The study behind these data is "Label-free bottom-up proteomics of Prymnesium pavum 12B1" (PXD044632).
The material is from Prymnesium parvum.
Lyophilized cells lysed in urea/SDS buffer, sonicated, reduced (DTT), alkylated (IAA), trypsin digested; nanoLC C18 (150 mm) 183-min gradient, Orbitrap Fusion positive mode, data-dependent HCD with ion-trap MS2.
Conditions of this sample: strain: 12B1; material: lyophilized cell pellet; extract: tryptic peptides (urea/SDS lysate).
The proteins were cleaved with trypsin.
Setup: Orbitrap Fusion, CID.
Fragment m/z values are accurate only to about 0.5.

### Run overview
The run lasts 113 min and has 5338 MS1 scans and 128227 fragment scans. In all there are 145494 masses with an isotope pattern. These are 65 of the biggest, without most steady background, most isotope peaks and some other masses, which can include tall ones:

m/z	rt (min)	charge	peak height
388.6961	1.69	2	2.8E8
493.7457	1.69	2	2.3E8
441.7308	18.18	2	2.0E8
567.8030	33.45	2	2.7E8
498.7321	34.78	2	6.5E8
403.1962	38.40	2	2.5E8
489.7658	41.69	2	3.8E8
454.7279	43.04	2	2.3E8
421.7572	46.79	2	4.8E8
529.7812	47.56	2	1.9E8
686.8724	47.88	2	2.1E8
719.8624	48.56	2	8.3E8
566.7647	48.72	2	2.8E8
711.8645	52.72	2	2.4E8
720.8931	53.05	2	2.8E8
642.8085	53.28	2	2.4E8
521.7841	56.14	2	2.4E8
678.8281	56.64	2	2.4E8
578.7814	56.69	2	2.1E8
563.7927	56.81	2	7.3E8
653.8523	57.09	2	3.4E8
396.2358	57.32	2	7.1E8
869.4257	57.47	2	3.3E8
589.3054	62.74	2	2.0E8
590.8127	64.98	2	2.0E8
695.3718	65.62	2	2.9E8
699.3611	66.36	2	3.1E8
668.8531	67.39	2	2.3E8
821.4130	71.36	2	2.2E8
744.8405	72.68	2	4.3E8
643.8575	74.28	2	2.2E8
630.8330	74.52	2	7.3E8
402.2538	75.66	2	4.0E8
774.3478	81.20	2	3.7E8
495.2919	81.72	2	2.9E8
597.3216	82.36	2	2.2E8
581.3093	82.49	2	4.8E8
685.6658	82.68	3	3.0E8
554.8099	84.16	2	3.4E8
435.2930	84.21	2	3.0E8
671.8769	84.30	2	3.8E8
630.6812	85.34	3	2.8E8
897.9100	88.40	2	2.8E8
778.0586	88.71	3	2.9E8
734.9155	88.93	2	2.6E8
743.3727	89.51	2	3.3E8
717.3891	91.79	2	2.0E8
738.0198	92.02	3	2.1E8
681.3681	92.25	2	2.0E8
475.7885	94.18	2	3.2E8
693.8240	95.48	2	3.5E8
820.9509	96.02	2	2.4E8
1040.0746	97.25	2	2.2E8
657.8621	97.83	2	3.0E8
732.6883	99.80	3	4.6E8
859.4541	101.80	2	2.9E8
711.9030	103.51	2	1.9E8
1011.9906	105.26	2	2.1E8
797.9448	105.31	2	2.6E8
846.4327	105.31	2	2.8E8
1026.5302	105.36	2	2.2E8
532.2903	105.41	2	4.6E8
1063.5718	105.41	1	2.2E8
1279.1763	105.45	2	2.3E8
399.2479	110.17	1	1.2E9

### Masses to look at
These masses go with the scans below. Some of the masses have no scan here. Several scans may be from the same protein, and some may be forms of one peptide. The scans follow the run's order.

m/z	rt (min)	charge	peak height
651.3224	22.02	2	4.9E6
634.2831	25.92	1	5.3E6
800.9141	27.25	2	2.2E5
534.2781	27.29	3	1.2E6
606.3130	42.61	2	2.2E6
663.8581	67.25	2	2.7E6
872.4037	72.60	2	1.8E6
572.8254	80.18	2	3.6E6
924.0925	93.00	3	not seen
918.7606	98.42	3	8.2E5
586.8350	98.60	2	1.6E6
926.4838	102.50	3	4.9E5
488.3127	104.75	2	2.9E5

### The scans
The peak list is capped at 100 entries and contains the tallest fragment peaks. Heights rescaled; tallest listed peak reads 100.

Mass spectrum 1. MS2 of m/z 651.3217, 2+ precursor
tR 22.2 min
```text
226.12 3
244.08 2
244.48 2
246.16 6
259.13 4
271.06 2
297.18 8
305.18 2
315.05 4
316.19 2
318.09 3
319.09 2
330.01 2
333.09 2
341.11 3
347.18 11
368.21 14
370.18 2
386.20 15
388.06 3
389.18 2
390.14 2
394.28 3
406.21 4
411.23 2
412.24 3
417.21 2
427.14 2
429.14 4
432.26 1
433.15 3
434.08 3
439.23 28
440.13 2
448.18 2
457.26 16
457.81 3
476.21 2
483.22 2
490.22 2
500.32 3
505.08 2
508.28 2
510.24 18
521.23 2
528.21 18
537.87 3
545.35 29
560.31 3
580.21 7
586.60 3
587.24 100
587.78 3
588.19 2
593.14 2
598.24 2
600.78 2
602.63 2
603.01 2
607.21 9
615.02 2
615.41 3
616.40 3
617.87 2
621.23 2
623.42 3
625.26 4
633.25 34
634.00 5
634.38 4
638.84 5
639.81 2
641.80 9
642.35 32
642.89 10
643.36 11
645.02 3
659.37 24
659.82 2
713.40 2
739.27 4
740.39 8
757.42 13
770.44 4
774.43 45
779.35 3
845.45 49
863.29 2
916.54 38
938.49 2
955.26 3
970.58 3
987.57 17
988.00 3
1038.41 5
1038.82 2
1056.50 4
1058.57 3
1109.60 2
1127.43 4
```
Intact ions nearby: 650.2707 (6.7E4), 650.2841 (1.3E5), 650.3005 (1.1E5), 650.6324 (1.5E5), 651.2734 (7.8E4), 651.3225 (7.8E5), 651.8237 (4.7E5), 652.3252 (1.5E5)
Candidate sequences:
* AATAAAADNPTTAR (secure, 99%)
Protein: Coatomer subunit gamma (AB1Y20_008390, A0AB34IQC3)
Peak identities: 845.45 y8+ | 774.43 y7+ | 916.54 y9+ | 642.35 p-H2O++ | 545.35 y5+ | 439.23 b6-H2O+ | 659.37 y6+ | 510.24 b7-H2O+ | 528.21 b7+ | 987.57 y10+ | 457.26 b6+ | 386.20 b5+ | 368.21 b5-H2O+ | 757.42 b9+ | 347.18 y3+ | 297.18 b4-H2O+ | 740.39 b9-NH3+ | 246.16 y2+ | 1056.50 b12+ | 739.27 b9-H2O+ | 625.26 b8-H2O+ | 226.12 b3-H2O+ | 500.32 a7+ | 970.58 y10-NH3+ | 1058.57 y11+ | 244.08 b3+ | 1109.60 b13-H2O+ | 440.13 b6-H2O+ isotope

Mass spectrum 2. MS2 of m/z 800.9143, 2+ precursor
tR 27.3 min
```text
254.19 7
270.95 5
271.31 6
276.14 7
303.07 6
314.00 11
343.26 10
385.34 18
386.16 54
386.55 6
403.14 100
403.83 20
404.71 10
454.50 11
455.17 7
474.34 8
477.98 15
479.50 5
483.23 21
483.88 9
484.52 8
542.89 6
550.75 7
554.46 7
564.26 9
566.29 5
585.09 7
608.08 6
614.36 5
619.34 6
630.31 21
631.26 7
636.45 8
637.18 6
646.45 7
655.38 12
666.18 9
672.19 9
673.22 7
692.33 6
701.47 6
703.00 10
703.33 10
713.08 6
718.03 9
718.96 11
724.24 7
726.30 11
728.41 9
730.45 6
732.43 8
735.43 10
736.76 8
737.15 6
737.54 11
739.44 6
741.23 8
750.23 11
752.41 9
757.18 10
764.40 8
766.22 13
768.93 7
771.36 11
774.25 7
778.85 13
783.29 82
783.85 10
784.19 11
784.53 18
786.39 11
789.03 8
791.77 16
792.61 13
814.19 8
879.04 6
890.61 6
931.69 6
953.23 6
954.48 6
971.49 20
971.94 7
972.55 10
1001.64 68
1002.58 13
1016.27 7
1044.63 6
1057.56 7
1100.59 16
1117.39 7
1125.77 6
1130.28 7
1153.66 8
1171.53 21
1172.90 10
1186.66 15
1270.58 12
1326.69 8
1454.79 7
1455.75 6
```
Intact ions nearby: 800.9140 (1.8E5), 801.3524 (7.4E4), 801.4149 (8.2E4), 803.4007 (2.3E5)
Candidate sequences:
* GGSEVAVTNRPGTVEK (secure, 99%)
Protein: NAD-dependent epimerase/dehydratase domain-containing protein (AB1Y20_022129, A0AB34JHW8)
Peak identities: 1001.64 y9+ | 1171.53 y11+ | 630.31 y6+ | 483.23 b6-H2O+ | 971.49 b10+ | 791.77 p-H2O++ | 1100.59 y10+ | 1002.58 y9+ isotope | 1270.58 y12+ | 786.39 y7+ | 276.14 y2+ | 631.26 y6+ isotope | 1454.79 b15+ | 550.75 y10++ | 1455.75 b15+ isotope | 954.48 b10-NH3+ | 303.07 a4+

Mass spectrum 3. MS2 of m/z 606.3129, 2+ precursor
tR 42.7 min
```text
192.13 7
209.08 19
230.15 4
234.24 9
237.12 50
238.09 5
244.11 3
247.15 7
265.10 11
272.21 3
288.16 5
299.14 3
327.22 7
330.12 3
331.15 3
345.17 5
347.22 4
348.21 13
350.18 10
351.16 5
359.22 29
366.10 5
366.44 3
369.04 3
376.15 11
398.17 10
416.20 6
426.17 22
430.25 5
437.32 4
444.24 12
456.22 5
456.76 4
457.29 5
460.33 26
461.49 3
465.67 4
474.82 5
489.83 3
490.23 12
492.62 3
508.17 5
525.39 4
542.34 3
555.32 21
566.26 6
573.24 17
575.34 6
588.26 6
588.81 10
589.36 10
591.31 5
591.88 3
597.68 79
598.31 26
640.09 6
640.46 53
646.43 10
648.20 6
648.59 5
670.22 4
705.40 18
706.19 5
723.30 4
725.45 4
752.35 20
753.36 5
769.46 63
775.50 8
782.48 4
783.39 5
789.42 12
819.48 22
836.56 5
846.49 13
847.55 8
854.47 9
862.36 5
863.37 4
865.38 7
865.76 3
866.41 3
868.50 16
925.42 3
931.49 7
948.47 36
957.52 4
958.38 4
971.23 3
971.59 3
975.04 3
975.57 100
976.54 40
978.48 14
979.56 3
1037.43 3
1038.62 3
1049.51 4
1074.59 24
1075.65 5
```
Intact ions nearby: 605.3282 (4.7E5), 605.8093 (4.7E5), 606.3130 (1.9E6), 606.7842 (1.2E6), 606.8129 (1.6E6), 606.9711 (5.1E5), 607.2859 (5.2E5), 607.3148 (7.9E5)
Candidate sequences:
* HVEAEADLLSK (secure, 99%)
Protein: Coatomer subunit gamma (AB1Y20_008390, A0AB34IQC3)
Peak identities: 975.57 y9+ | 597.68 p-H2O++ | 237.12 b2+ | 976.54 y9+ isotope | 460.33 y4+ | 1074.59 y10+ | 752.35 b7+ | 209.08 a2+ | 978.48 b9+ | 846.49 y8+ | 348.21 b3-H2O+ | 646.43 y6+ | 234.24 y2+ | 775.50 y7+ | 865.38 b8+ | 575.34 y5+ | 566.26 b5+ | 753.36 b7+ isotope | 1075.65 y10+ isotope | 366.10 b3+ | 347.22 y3+ | 957.52 y9-H2O+ | 437.32 b4+ | 979.56 b9+ isotope | 461.49 y4+ isotope

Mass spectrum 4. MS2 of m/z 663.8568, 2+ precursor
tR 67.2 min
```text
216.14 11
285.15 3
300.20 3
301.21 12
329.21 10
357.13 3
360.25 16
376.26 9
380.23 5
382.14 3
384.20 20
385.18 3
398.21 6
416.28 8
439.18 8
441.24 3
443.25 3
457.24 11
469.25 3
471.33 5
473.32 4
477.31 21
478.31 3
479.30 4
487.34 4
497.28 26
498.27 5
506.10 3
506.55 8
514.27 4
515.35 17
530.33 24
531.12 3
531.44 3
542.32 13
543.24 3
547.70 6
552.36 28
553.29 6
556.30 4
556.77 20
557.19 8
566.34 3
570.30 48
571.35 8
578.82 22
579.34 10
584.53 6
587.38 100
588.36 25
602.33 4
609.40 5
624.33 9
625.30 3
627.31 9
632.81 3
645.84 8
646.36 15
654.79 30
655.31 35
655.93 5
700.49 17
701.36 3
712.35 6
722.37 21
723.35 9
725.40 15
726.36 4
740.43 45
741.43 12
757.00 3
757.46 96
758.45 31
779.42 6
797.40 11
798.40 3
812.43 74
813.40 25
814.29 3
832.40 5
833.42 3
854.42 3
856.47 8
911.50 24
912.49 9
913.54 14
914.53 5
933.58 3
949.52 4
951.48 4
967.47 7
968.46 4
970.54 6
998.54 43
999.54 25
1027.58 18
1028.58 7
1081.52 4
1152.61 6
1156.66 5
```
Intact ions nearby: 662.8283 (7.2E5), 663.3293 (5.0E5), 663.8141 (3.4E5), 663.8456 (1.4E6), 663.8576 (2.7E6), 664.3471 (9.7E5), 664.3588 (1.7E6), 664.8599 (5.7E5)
Candidate sequences:
* GIEGGGVGIGGLNAR (secure, 99%)
Protein: Coatomer subunit gamma (AB1Y20_008390, A0AB34IQC3)
Peak identities: 587.38 y6+ | 757.46 y8+ | 570.30 b7+ | 740.43 b9+ | 655.31 p-H2O++ | 758.45 y8+ isotope | 552.36 b7-H2O+ | 588.36 y6+ isotope | 530.33 y5+ | 578.82 y13++ | 722.37 b9-H2O+ | 1027.58 y12+ | 700.49 y7+ | 360.25 y3+ | 913.54 y10+ | 542.32 a7+ | 741.43 b9+ isotope | 457.24 y10++ | 797.40 b10+ | 329.21 a4+ | 627.31 b8+ | 723.35 b9-H2O+ isotope | 856.47 y9+ | 571.35 b7+ isotope | 1028.58 y12+ isotope | 967.47 b12+ | 970.54 y11+ | 1152.61 b14+ | 553.29 b7-H2O+ isotope | 779.42 b10-H2O+ | 471.33 b6+ | 609.40 b8-H2O+ | 914.53 y10+ isotope | 1156.66 y13+ | 473.32 y4+ | 514.27 y12++ | 949.52 b12-H2O+ | 1081.52 b13+ | 968.46 b12+ isotope | 798.40 b10+ isotope | 701.36 y7+ isotope | 300.20 b3+ | 357.13 b4+ | 854.42 b11+ | 443.25 a6+

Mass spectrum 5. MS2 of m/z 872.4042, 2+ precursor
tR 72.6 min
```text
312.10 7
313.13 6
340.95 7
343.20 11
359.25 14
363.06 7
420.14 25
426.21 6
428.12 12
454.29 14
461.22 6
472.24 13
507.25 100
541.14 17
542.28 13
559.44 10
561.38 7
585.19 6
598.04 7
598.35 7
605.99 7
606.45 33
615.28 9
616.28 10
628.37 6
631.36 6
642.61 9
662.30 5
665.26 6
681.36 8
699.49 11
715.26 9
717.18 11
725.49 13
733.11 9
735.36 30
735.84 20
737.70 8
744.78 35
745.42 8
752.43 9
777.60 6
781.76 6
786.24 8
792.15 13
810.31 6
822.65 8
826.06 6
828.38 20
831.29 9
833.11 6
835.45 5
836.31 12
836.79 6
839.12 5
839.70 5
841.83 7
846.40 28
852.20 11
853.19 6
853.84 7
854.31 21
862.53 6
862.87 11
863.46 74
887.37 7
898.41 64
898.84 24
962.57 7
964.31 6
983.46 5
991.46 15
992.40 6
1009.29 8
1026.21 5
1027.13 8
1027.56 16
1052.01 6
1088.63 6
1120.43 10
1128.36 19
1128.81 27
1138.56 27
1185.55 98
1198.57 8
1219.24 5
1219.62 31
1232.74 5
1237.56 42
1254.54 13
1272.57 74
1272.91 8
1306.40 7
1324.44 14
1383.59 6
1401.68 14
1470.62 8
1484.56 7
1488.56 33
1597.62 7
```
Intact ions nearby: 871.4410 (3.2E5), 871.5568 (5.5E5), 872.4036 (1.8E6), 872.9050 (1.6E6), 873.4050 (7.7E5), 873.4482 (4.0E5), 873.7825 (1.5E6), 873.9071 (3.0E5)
Candidate sequences:
* AALSESGTEYEVSC[Carbamidomethyl]LK (secure, 99%)
Protein: Coatomer subunit gamma (AB1Y20_008390, A0AB34IQC3)
Peak identities: 507.25 y4+ | 1185.55 y10+ | 863.46 p-H2O++ | 1272.57 y11+ | 898.41 y7+ | 1237.56 b12+ | 744.78 y13++ | 1488.56 y13+ | 606.45 y5+ | 1219.62 b12-H2O+ | 735.36 y6+ | 846.40 b9+ | 1138.56 b11+ | 420.14 y3+ | 828.38 b9-H2O+ | 1128.36 y9+ | 541.14 b6-H2O+ | 1027.56 y8+ | 991.46 b10-H2O+ | 1324.44 b13+ | 1401.68 y12+ | 454.29 b5-H2O+ | 472.24 b5+ | 1254.54 y11-H2O+ | 343.20 b4+ | 1120.43 b11-H2O+ | 559.44 b6+ | 616.28 b7+ | 1470.62 y13-H2O+ | 1484.56 b14+ | 1597.62 b15+ | 598.35 b7-H2O+ | 992.40 b10-H2O+ isotope | 1383.59 y12-H2O+

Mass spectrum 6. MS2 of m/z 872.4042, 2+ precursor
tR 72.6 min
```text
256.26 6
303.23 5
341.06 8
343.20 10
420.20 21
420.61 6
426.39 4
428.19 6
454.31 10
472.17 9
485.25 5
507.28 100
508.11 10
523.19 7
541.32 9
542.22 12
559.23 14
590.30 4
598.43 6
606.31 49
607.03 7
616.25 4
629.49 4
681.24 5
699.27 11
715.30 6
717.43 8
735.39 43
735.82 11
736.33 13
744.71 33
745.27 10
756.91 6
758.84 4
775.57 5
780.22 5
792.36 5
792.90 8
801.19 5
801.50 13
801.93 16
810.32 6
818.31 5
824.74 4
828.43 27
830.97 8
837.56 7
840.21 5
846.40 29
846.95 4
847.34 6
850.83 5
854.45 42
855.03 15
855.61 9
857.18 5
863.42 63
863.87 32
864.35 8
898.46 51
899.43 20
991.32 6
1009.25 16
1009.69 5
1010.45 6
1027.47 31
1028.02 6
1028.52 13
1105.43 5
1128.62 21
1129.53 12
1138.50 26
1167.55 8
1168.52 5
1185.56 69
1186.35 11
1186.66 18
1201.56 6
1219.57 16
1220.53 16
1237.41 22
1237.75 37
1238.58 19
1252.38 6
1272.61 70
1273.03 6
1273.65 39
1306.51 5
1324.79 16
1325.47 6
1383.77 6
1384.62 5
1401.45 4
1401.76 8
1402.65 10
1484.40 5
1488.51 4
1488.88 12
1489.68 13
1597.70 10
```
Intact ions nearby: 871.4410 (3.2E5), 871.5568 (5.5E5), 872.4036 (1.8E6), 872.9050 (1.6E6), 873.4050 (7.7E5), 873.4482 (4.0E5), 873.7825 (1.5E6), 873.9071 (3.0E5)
Same precursor as scan 5 and at about the same time. Recurring here: scan 5's y6+, y7+, y8+, y9+, y10+, y11+, y12+ and y13++.
Candidate sequences:
* AALSESGTEYEVSC[Carbamidomethyl]LK (secure, 99%)
Protein: Coatomer subunit gamma (AB1Y20_008390, A0AB34IQC3)
Peak identities: 507.28 y4+ | 1272.61 y11+ | 1185.56 y10+ | 863.42 p-H2O++ | 898.46 y7+ | 606.31 y5+ | 735.39 y6+ | 1237.75 b12+ | 744.71 y13++ | 1027.47 y8+ | 846.40 b9+ | 828.43 b9-H2O+ | 1138.50 b11+ | 420.20 y3+ | 1128.62 y9+ | 899.43 y7+ isotope | 1238.58 b12+ isotope | 1219.57 b12-H2O+ | 559.23 b6+ | 801.50 y14++ | 542.22 b6-NH3+ | 1129.53 y9+ isotope | 735.82 y13-H2O++ | 699.27 b8-H2O+ | 508.11 y4+ isotope | 1597.70 b15+ | 454.31 b5-H2O+ | 343.20 b4+ | 541.32 b6-H2O+ | 472.17 b5+ | 1401.76 y12+ | 1167.55 y10-H2O+ | 1383.77 y12-H2O+ | 598.43 b7-H2O+ | 256.26 b3+ | 1306.51 b13-H2O+ | 616.25 b7+

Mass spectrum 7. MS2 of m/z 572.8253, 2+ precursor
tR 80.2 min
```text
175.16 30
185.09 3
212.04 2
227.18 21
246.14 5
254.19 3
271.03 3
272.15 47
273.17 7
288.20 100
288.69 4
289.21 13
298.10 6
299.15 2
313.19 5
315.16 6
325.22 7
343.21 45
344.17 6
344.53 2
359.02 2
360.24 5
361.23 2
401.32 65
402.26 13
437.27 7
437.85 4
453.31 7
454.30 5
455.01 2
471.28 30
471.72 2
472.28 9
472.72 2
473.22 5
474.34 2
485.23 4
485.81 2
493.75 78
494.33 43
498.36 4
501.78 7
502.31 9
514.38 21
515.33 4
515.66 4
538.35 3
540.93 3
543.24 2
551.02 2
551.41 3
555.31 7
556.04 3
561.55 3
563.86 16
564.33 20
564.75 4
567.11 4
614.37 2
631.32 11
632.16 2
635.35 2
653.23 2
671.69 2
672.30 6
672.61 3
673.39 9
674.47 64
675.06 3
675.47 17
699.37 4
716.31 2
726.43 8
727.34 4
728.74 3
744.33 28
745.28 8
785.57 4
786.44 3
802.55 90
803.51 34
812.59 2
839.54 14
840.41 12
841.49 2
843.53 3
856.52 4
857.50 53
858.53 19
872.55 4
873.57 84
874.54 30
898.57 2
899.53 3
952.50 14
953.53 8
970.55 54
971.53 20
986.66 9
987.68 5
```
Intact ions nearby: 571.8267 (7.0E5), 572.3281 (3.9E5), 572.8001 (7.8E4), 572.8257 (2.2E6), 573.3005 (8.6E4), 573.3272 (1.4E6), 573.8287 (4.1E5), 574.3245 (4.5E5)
Candidate sequences:
* SALAQC[Carbamidomethyl]LLIR (secure, 99%)
Protein: Coatomer subunit gamma (AB1Y20_008390, A0AB34IQC3)
Peak identities: 288.20 y2+ | 802.55 y6+ | 873.57 y7+ | 493.75 y8++ | 401.32 y3+ | 674.47 y5+ | 970.55 b9+ | 857.50 b8+ | 272.15 b3+ | 343.21 b4+ | 803.51 y6+ isotope | 471.28 b5+ | 175.16 y1+ | 874.54 y7+ isotope | 744.33 b7+ | 514.38 y4+ | 971.53 b9+ isotope | 858.53 b8+ isotope | 563.86 p-H2O++ | 839.54 b8-H2O+ | 952.50 b9-H2O+ | 402.26 y3+ isotope | 631.32 b6+ | 986.66 y8+ | 726.43 b7-H2O+ | 745.28 b7+ isotope | 453.31 b5-H2O+ | 325.22 b4-H2O+ | 315.16 a4+ | 987.68 y8+ isotope | 856.52 y7-NH3+ | 515.33 y4+ isotope | 254.19 b3-H2O+ | 632.16 b6+ isotope | 614.37 b6-NH3+

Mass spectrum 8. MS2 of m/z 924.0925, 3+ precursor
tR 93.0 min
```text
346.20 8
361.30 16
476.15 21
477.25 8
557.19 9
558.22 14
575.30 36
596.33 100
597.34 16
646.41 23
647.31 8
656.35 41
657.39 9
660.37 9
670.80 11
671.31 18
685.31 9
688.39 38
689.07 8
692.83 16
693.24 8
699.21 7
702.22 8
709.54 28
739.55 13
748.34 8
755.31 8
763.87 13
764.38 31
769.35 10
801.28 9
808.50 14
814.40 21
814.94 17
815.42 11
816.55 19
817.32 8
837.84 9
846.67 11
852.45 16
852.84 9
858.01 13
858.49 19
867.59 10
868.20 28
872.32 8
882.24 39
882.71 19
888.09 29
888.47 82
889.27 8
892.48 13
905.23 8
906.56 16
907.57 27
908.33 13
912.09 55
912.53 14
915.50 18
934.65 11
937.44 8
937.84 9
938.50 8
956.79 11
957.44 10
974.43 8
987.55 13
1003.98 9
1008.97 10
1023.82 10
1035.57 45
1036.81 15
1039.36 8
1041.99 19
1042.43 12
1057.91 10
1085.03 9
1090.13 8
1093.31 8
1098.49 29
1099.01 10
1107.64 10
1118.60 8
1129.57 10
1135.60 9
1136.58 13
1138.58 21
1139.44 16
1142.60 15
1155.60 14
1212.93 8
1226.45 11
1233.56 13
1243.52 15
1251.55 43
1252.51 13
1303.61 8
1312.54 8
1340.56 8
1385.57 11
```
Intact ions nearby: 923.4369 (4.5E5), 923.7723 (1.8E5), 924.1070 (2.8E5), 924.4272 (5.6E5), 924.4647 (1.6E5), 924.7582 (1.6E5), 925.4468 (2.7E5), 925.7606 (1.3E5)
Candidate sequences:
* VAM[Oxidation]VHPIAVTPC[Carbamidomethyl]NMDMEGLINDGNR (secure, 99%)
Protein: Coatomer subunit gamma (AB1Y20_008390, A0AB34IQC3)
Peak identities: 1035.57 b10+ | 688.39 y6+ | 575.30 y5+ | 764.38 b7+ | 1098.49 b20++ | 858.49 y8+ | 1041.99 b19++ | 671.31 y6-NH3+ | 906.56 a9+ | 1155.60 b21++ | 558.22 y5-NH3+ | 1233.56 y11+ | 892.48 b16++ | 987.55 y9+ | 934.65 b9+ | 769.35 b14++ | 1003.98 y18++ | 1118.60 y10+ | 346.20 y3+

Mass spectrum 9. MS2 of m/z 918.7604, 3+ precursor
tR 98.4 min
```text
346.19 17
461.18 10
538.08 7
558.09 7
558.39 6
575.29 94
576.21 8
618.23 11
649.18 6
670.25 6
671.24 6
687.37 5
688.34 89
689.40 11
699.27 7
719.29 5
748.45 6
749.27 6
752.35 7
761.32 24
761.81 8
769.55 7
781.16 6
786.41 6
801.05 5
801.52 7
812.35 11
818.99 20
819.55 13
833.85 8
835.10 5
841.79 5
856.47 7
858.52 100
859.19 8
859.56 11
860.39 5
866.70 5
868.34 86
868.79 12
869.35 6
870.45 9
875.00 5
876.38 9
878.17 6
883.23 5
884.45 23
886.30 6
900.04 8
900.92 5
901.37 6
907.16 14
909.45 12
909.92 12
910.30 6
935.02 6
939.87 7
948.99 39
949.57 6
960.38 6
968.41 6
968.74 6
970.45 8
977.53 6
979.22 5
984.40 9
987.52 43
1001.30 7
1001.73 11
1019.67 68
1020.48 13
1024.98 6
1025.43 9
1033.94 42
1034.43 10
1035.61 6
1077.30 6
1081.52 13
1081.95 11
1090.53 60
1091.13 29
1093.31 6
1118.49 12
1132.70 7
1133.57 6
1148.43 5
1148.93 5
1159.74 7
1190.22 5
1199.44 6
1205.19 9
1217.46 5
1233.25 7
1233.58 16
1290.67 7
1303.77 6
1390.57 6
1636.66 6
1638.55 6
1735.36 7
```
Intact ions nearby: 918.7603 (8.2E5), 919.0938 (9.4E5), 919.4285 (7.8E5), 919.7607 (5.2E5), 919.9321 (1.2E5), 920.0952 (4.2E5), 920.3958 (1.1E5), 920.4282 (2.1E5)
Compared with scan 8, the neutral mass is about 16.00 Da lighter. Recurring here: that scan's y3+, y5+, y6+, y8+, y9+, y10+ and y11+. Shifted by that mass, divided by the ion's charge: scan 8's b7+ to 748.45, b10+ to 1019.67, b14++ to 761.32, b16++ to 884.45, b19++ to 1033.94.
Candidate sequences:
* VAMVHPIAVTPC[Carbamidomethyl]NMDMEGLINDGNR (secure, 99%)
Protein: Coatomer subunit gamma (AB1Y20_008390, A0AB34IQC3)
Peak identities: 858.52 y8+ | 575.29 y5+ | 688.34 y6+ | 868.34 y15++ | 1019.67 b10+ | 1090.53 b20++ | 987.52 y9+ | 1033.94 b19++ | 948.99 b17++ | 761.32 b14++ | 884.45 b16++ | 818.99 b15++ | 346.19 y3+ | 1233.58 y11+ | 819.55 b8+ | 1081.52 b20-H2O++ | 1020.48 b10+ isotope | 1118.49 y10+ | 909.92 y16-H2O++ | 689.40 y6+ isotope | 461.18 y4+ | 1025.43 b19-H2O++ or b19-NH3++ | 1205.19 b22++ | 576.21 y5+ isotope | 970.45 y9-NH3+ | 1290.67 b24++ | 977.53 b18++ | 748.45 b7+

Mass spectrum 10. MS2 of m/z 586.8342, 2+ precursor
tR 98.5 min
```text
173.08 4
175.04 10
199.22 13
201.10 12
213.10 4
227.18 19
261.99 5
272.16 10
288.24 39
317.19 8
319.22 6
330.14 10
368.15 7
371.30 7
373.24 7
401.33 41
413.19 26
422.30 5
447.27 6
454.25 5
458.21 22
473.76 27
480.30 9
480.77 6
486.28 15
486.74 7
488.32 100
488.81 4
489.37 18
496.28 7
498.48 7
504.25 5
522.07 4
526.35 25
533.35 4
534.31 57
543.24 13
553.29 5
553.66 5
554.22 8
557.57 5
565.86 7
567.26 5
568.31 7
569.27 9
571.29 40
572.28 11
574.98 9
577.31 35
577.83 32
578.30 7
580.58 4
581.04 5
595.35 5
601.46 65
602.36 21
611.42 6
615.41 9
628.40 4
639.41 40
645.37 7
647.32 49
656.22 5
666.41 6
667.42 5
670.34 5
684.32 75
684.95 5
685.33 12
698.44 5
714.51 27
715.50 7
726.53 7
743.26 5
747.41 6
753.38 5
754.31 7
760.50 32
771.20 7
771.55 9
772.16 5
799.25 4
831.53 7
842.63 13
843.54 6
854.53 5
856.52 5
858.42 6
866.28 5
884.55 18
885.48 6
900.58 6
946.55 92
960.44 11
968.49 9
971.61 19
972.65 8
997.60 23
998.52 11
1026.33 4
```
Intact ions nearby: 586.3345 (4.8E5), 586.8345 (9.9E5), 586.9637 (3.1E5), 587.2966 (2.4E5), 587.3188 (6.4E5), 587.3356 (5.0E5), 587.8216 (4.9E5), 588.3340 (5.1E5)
Candidate sequences:
* ILWLLSQGDK (secure, 99%)
Protein: Coatomer subunit gamma (AB1Y20_008390, A0AB34IQC3)
Peak identities: 946.55 y8+ | 534.31 y5+ | 647.32 y6+ | 639.41 b5+ | 577.83 p-H2O++ | 760.50 y7+ | 473.76 y8++ | 413.19 b3+ | 526.35 b4+ | 227.18 b2+ | 199.22 a2+ | 726.53 b6+ | 319.22 y3+ | 447.27 y4+ | 611.42 a5+ | 854.53 b7+ | 698.44 a6+

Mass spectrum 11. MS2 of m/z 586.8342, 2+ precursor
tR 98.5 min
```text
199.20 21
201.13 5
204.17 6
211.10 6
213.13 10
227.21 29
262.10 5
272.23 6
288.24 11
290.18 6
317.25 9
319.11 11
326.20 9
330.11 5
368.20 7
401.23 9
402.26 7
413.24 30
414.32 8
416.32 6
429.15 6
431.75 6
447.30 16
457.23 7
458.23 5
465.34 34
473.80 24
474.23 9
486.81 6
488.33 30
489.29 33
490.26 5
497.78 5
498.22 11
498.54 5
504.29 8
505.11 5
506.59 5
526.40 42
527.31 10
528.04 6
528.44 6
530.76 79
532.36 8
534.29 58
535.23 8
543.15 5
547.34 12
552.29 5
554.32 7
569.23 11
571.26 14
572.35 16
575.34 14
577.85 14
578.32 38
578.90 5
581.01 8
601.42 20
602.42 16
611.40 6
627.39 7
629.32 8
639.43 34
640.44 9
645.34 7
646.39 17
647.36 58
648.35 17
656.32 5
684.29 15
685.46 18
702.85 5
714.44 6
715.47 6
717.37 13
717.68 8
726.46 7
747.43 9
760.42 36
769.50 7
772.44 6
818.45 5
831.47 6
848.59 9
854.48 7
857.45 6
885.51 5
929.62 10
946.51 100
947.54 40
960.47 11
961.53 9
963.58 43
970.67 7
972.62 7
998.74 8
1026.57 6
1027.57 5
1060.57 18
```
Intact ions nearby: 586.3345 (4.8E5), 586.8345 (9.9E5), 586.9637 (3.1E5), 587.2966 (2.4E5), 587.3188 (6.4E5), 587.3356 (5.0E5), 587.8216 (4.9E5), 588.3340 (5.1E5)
The same precursor as scan 10 and at about the same time. Recurring here: that scan's b7+, y3+, y4+, y5+, y6+, y7+, y8+ and y8++.
Candidate sequences:
* ILWLLSQGDK (secure, 99%)
Protein: Coatomer subunit gamma (AB1Y20_008390, A0AB34IQC3)
Peak identities: 946.51 y8+ | 530.76 y9++ | 534.29 y5+ | 647.36 y6+ | 526.40 b4+ | 947.54 y8+ isotope | 578.32 p-H2O++ | 760.42 y7+ | 639.43 b5+ | 413.24 b3+ | 227.21 b2+ | 473.80 y8++ | 199.20 a2+ | 648.35 y6+ isotope | 447.30 y4+ | 319.11 y3+ | 527.31 b4+ isotope | 640.44 b5+ isotope | 535.23 y5+ isotope | 629.32 y6-H2O+ | 414.32 b3+ isotope | 726.46 b6+ | 854.48 b7+ | 1026.57 b9+ | 611.40 a5+ | 262.10 y2+

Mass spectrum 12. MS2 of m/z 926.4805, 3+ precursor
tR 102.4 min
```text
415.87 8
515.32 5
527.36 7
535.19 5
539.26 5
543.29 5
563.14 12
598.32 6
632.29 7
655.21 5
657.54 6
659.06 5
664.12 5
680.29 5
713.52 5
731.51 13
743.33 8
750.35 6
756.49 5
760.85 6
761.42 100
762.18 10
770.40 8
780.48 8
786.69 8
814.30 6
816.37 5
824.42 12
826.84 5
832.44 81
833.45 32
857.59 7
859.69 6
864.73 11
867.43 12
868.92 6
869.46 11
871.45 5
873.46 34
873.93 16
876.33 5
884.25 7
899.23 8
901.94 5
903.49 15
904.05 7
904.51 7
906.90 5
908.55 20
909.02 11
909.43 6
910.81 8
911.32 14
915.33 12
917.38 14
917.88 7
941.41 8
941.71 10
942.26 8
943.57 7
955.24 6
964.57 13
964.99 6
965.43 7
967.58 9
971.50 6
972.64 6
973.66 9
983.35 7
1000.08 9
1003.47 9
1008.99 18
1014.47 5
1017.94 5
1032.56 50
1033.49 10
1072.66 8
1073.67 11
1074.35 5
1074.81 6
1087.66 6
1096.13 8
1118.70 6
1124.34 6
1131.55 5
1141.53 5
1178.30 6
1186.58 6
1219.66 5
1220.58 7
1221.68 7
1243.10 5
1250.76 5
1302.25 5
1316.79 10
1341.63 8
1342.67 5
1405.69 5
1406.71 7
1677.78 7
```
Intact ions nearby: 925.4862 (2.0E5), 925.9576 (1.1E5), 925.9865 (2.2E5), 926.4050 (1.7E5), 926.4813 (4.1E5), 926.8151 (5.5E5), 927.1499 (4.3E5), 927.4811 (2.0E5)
Candidate sequences:
* EYLAKPSDVPFTLANVTVAPEM[Oxidation]LQK (secure, 99%)
Protein: Coatomer subunit gamma (AB1Y20_008390, A0AB34IQC3)
Peak identities: 761.42 y6+ | 832.44 y7+ | 1032.56 y9+ | 873.46 b16++ | 833.45 y7+ isotope | 1008.99 b19++ | 964.57 b18-H2O++ | 731.51 b13++ | 864.73 b16-H2O++ | 1033.49 y9+ isotope | 1316.79 y12+ | 1003.47 b9+ | 1000.08 b19-H2O++ | 973.66 b18++ | 1072.66 a10+ | 1677.78 y15+ | 659.06 y12++ | 1131.55 y10+ | 535.19 y4+

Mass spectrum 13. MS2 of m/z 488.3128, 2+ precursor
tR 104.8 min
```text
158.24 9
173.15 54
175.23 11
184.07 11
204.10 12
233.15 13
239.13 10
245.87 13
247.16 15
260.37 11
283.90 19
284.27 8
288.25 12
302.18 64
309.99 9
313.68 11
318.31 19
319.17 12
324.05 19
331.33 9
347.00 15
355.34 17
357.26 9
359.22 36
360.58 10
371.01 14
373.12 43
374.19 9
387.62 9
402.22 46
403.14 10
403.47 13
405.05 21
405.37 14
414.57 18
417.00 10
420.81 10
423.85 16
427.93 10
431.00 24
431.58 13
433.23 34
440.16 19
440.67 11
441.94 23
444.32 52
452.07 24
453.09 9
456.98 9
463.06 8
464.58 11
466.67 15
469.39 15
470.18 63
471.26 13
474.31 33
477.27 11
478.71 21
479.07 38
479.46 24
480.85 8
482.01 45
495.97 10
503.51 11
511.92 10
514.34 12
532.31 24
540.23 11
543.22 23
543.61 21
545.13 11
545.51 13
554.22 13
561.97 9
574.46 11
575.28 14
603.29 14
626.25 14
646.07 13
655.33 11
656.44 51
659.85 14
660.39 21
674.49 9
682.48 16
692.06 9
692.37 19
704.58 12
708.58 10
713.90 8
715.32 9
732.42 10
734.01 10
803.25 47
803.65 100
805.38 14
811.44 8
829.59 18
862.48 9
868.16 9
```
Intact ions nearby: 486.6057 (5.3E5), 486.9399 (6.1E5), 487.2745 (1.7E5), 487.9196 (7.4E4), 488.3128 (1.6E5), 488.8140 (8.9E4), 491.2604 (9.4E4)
Candidate sequences:
* ATFLVALLK (secure, 99%)
Protein: Coatomer subunit gamma (AB1Y20_008390, A0AB34IQC3)
Peak identities: 803.65 y7+ | 302.18 b3-H2O+ | 173.15 b2+ | 444.32 y4+ | 656.44 y6+ | 402.22 y7++ | 373.12 y3+ | 479.07 p-H2O++ | 433.23 b4+ | 532.31 b5+ | 829.59 b8+ | 603.29 b6+ | 514.34 b5-H2O+ | 260.37 y2+ | 374.19 y3+ isotope

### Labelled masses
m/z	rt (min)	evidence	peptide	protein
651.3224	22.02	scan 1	AATAAAADNPTTAR	Coatomer subunit gamma (A0AB34IQC3)
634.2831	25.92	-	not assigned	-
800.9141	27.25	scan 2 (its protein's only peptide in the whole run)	GGSEVAVTNRPGTVEK	NAD-dependent epimerase/dehydratase domain-containing protein (A0AB34JHW8) (rests on one peptide)
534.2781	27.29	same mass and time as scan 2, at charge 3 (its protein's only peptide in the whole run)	GGSEVAVTNRPGTVEK	NAD-dependent epimerase/dehydratase domain-containing protein (A0AB34JHW8) (rests on one peptide)
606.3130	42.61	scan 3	HVEAEADLLSK	Coatomer subunit gamma (A0AB34IQC3)
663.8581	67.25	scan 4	GIEGGGVGIGGLNAR	Coatomer subunit gamma (A0AB34IQC3)
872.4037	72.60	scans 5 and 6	AALSESGTEYEVSC[Carbamidomethyl]LK	Coatomer subunit gamma (A0AB34IQC3)
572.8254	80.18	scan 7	SALAQC[Carbamidomethyl]LLIR	Coatomer subunit gamma (A0AB34IQC3)
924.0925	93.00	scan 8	VAM[Oxidation]VHPIAVTPC[Carbamidomethyl]NMDMEGLINDGNR	Coatomer subunit gamma (A0AB34IQC3)
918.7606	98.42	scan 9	VAMVHPIAVTPC[Carbamidomethyl]NMDMEGLINDGNR	Coatomer subunit gamma (A0AB34IQC3)
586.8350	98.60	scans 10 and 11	ILWLLSQGDK	Coatomer subunit gamma (A0AB34IQC3)
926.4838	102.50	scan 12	EYLAKPSDVPFTLANVTVAPEM[Oxidation]LQK	Coatomer subunit gamma (A0AB34IQC3)
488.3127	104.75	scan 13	ATFLVALLK	Coatomer subunit gamma (A0AB34IQC3)

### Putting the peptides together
- Scans 1, 3, 4, 5, 6, 7, 8, 9, 10, 11, 12 and 13: 9 peptides of Coatomer subunit gamma (AB1Y20_008390, A0AB34IQC3). These scans cover residues 76-85, 253-262, 344-368, 558-581, 601-625, 634-647, 653-663 and 680-695 of its 919 residues.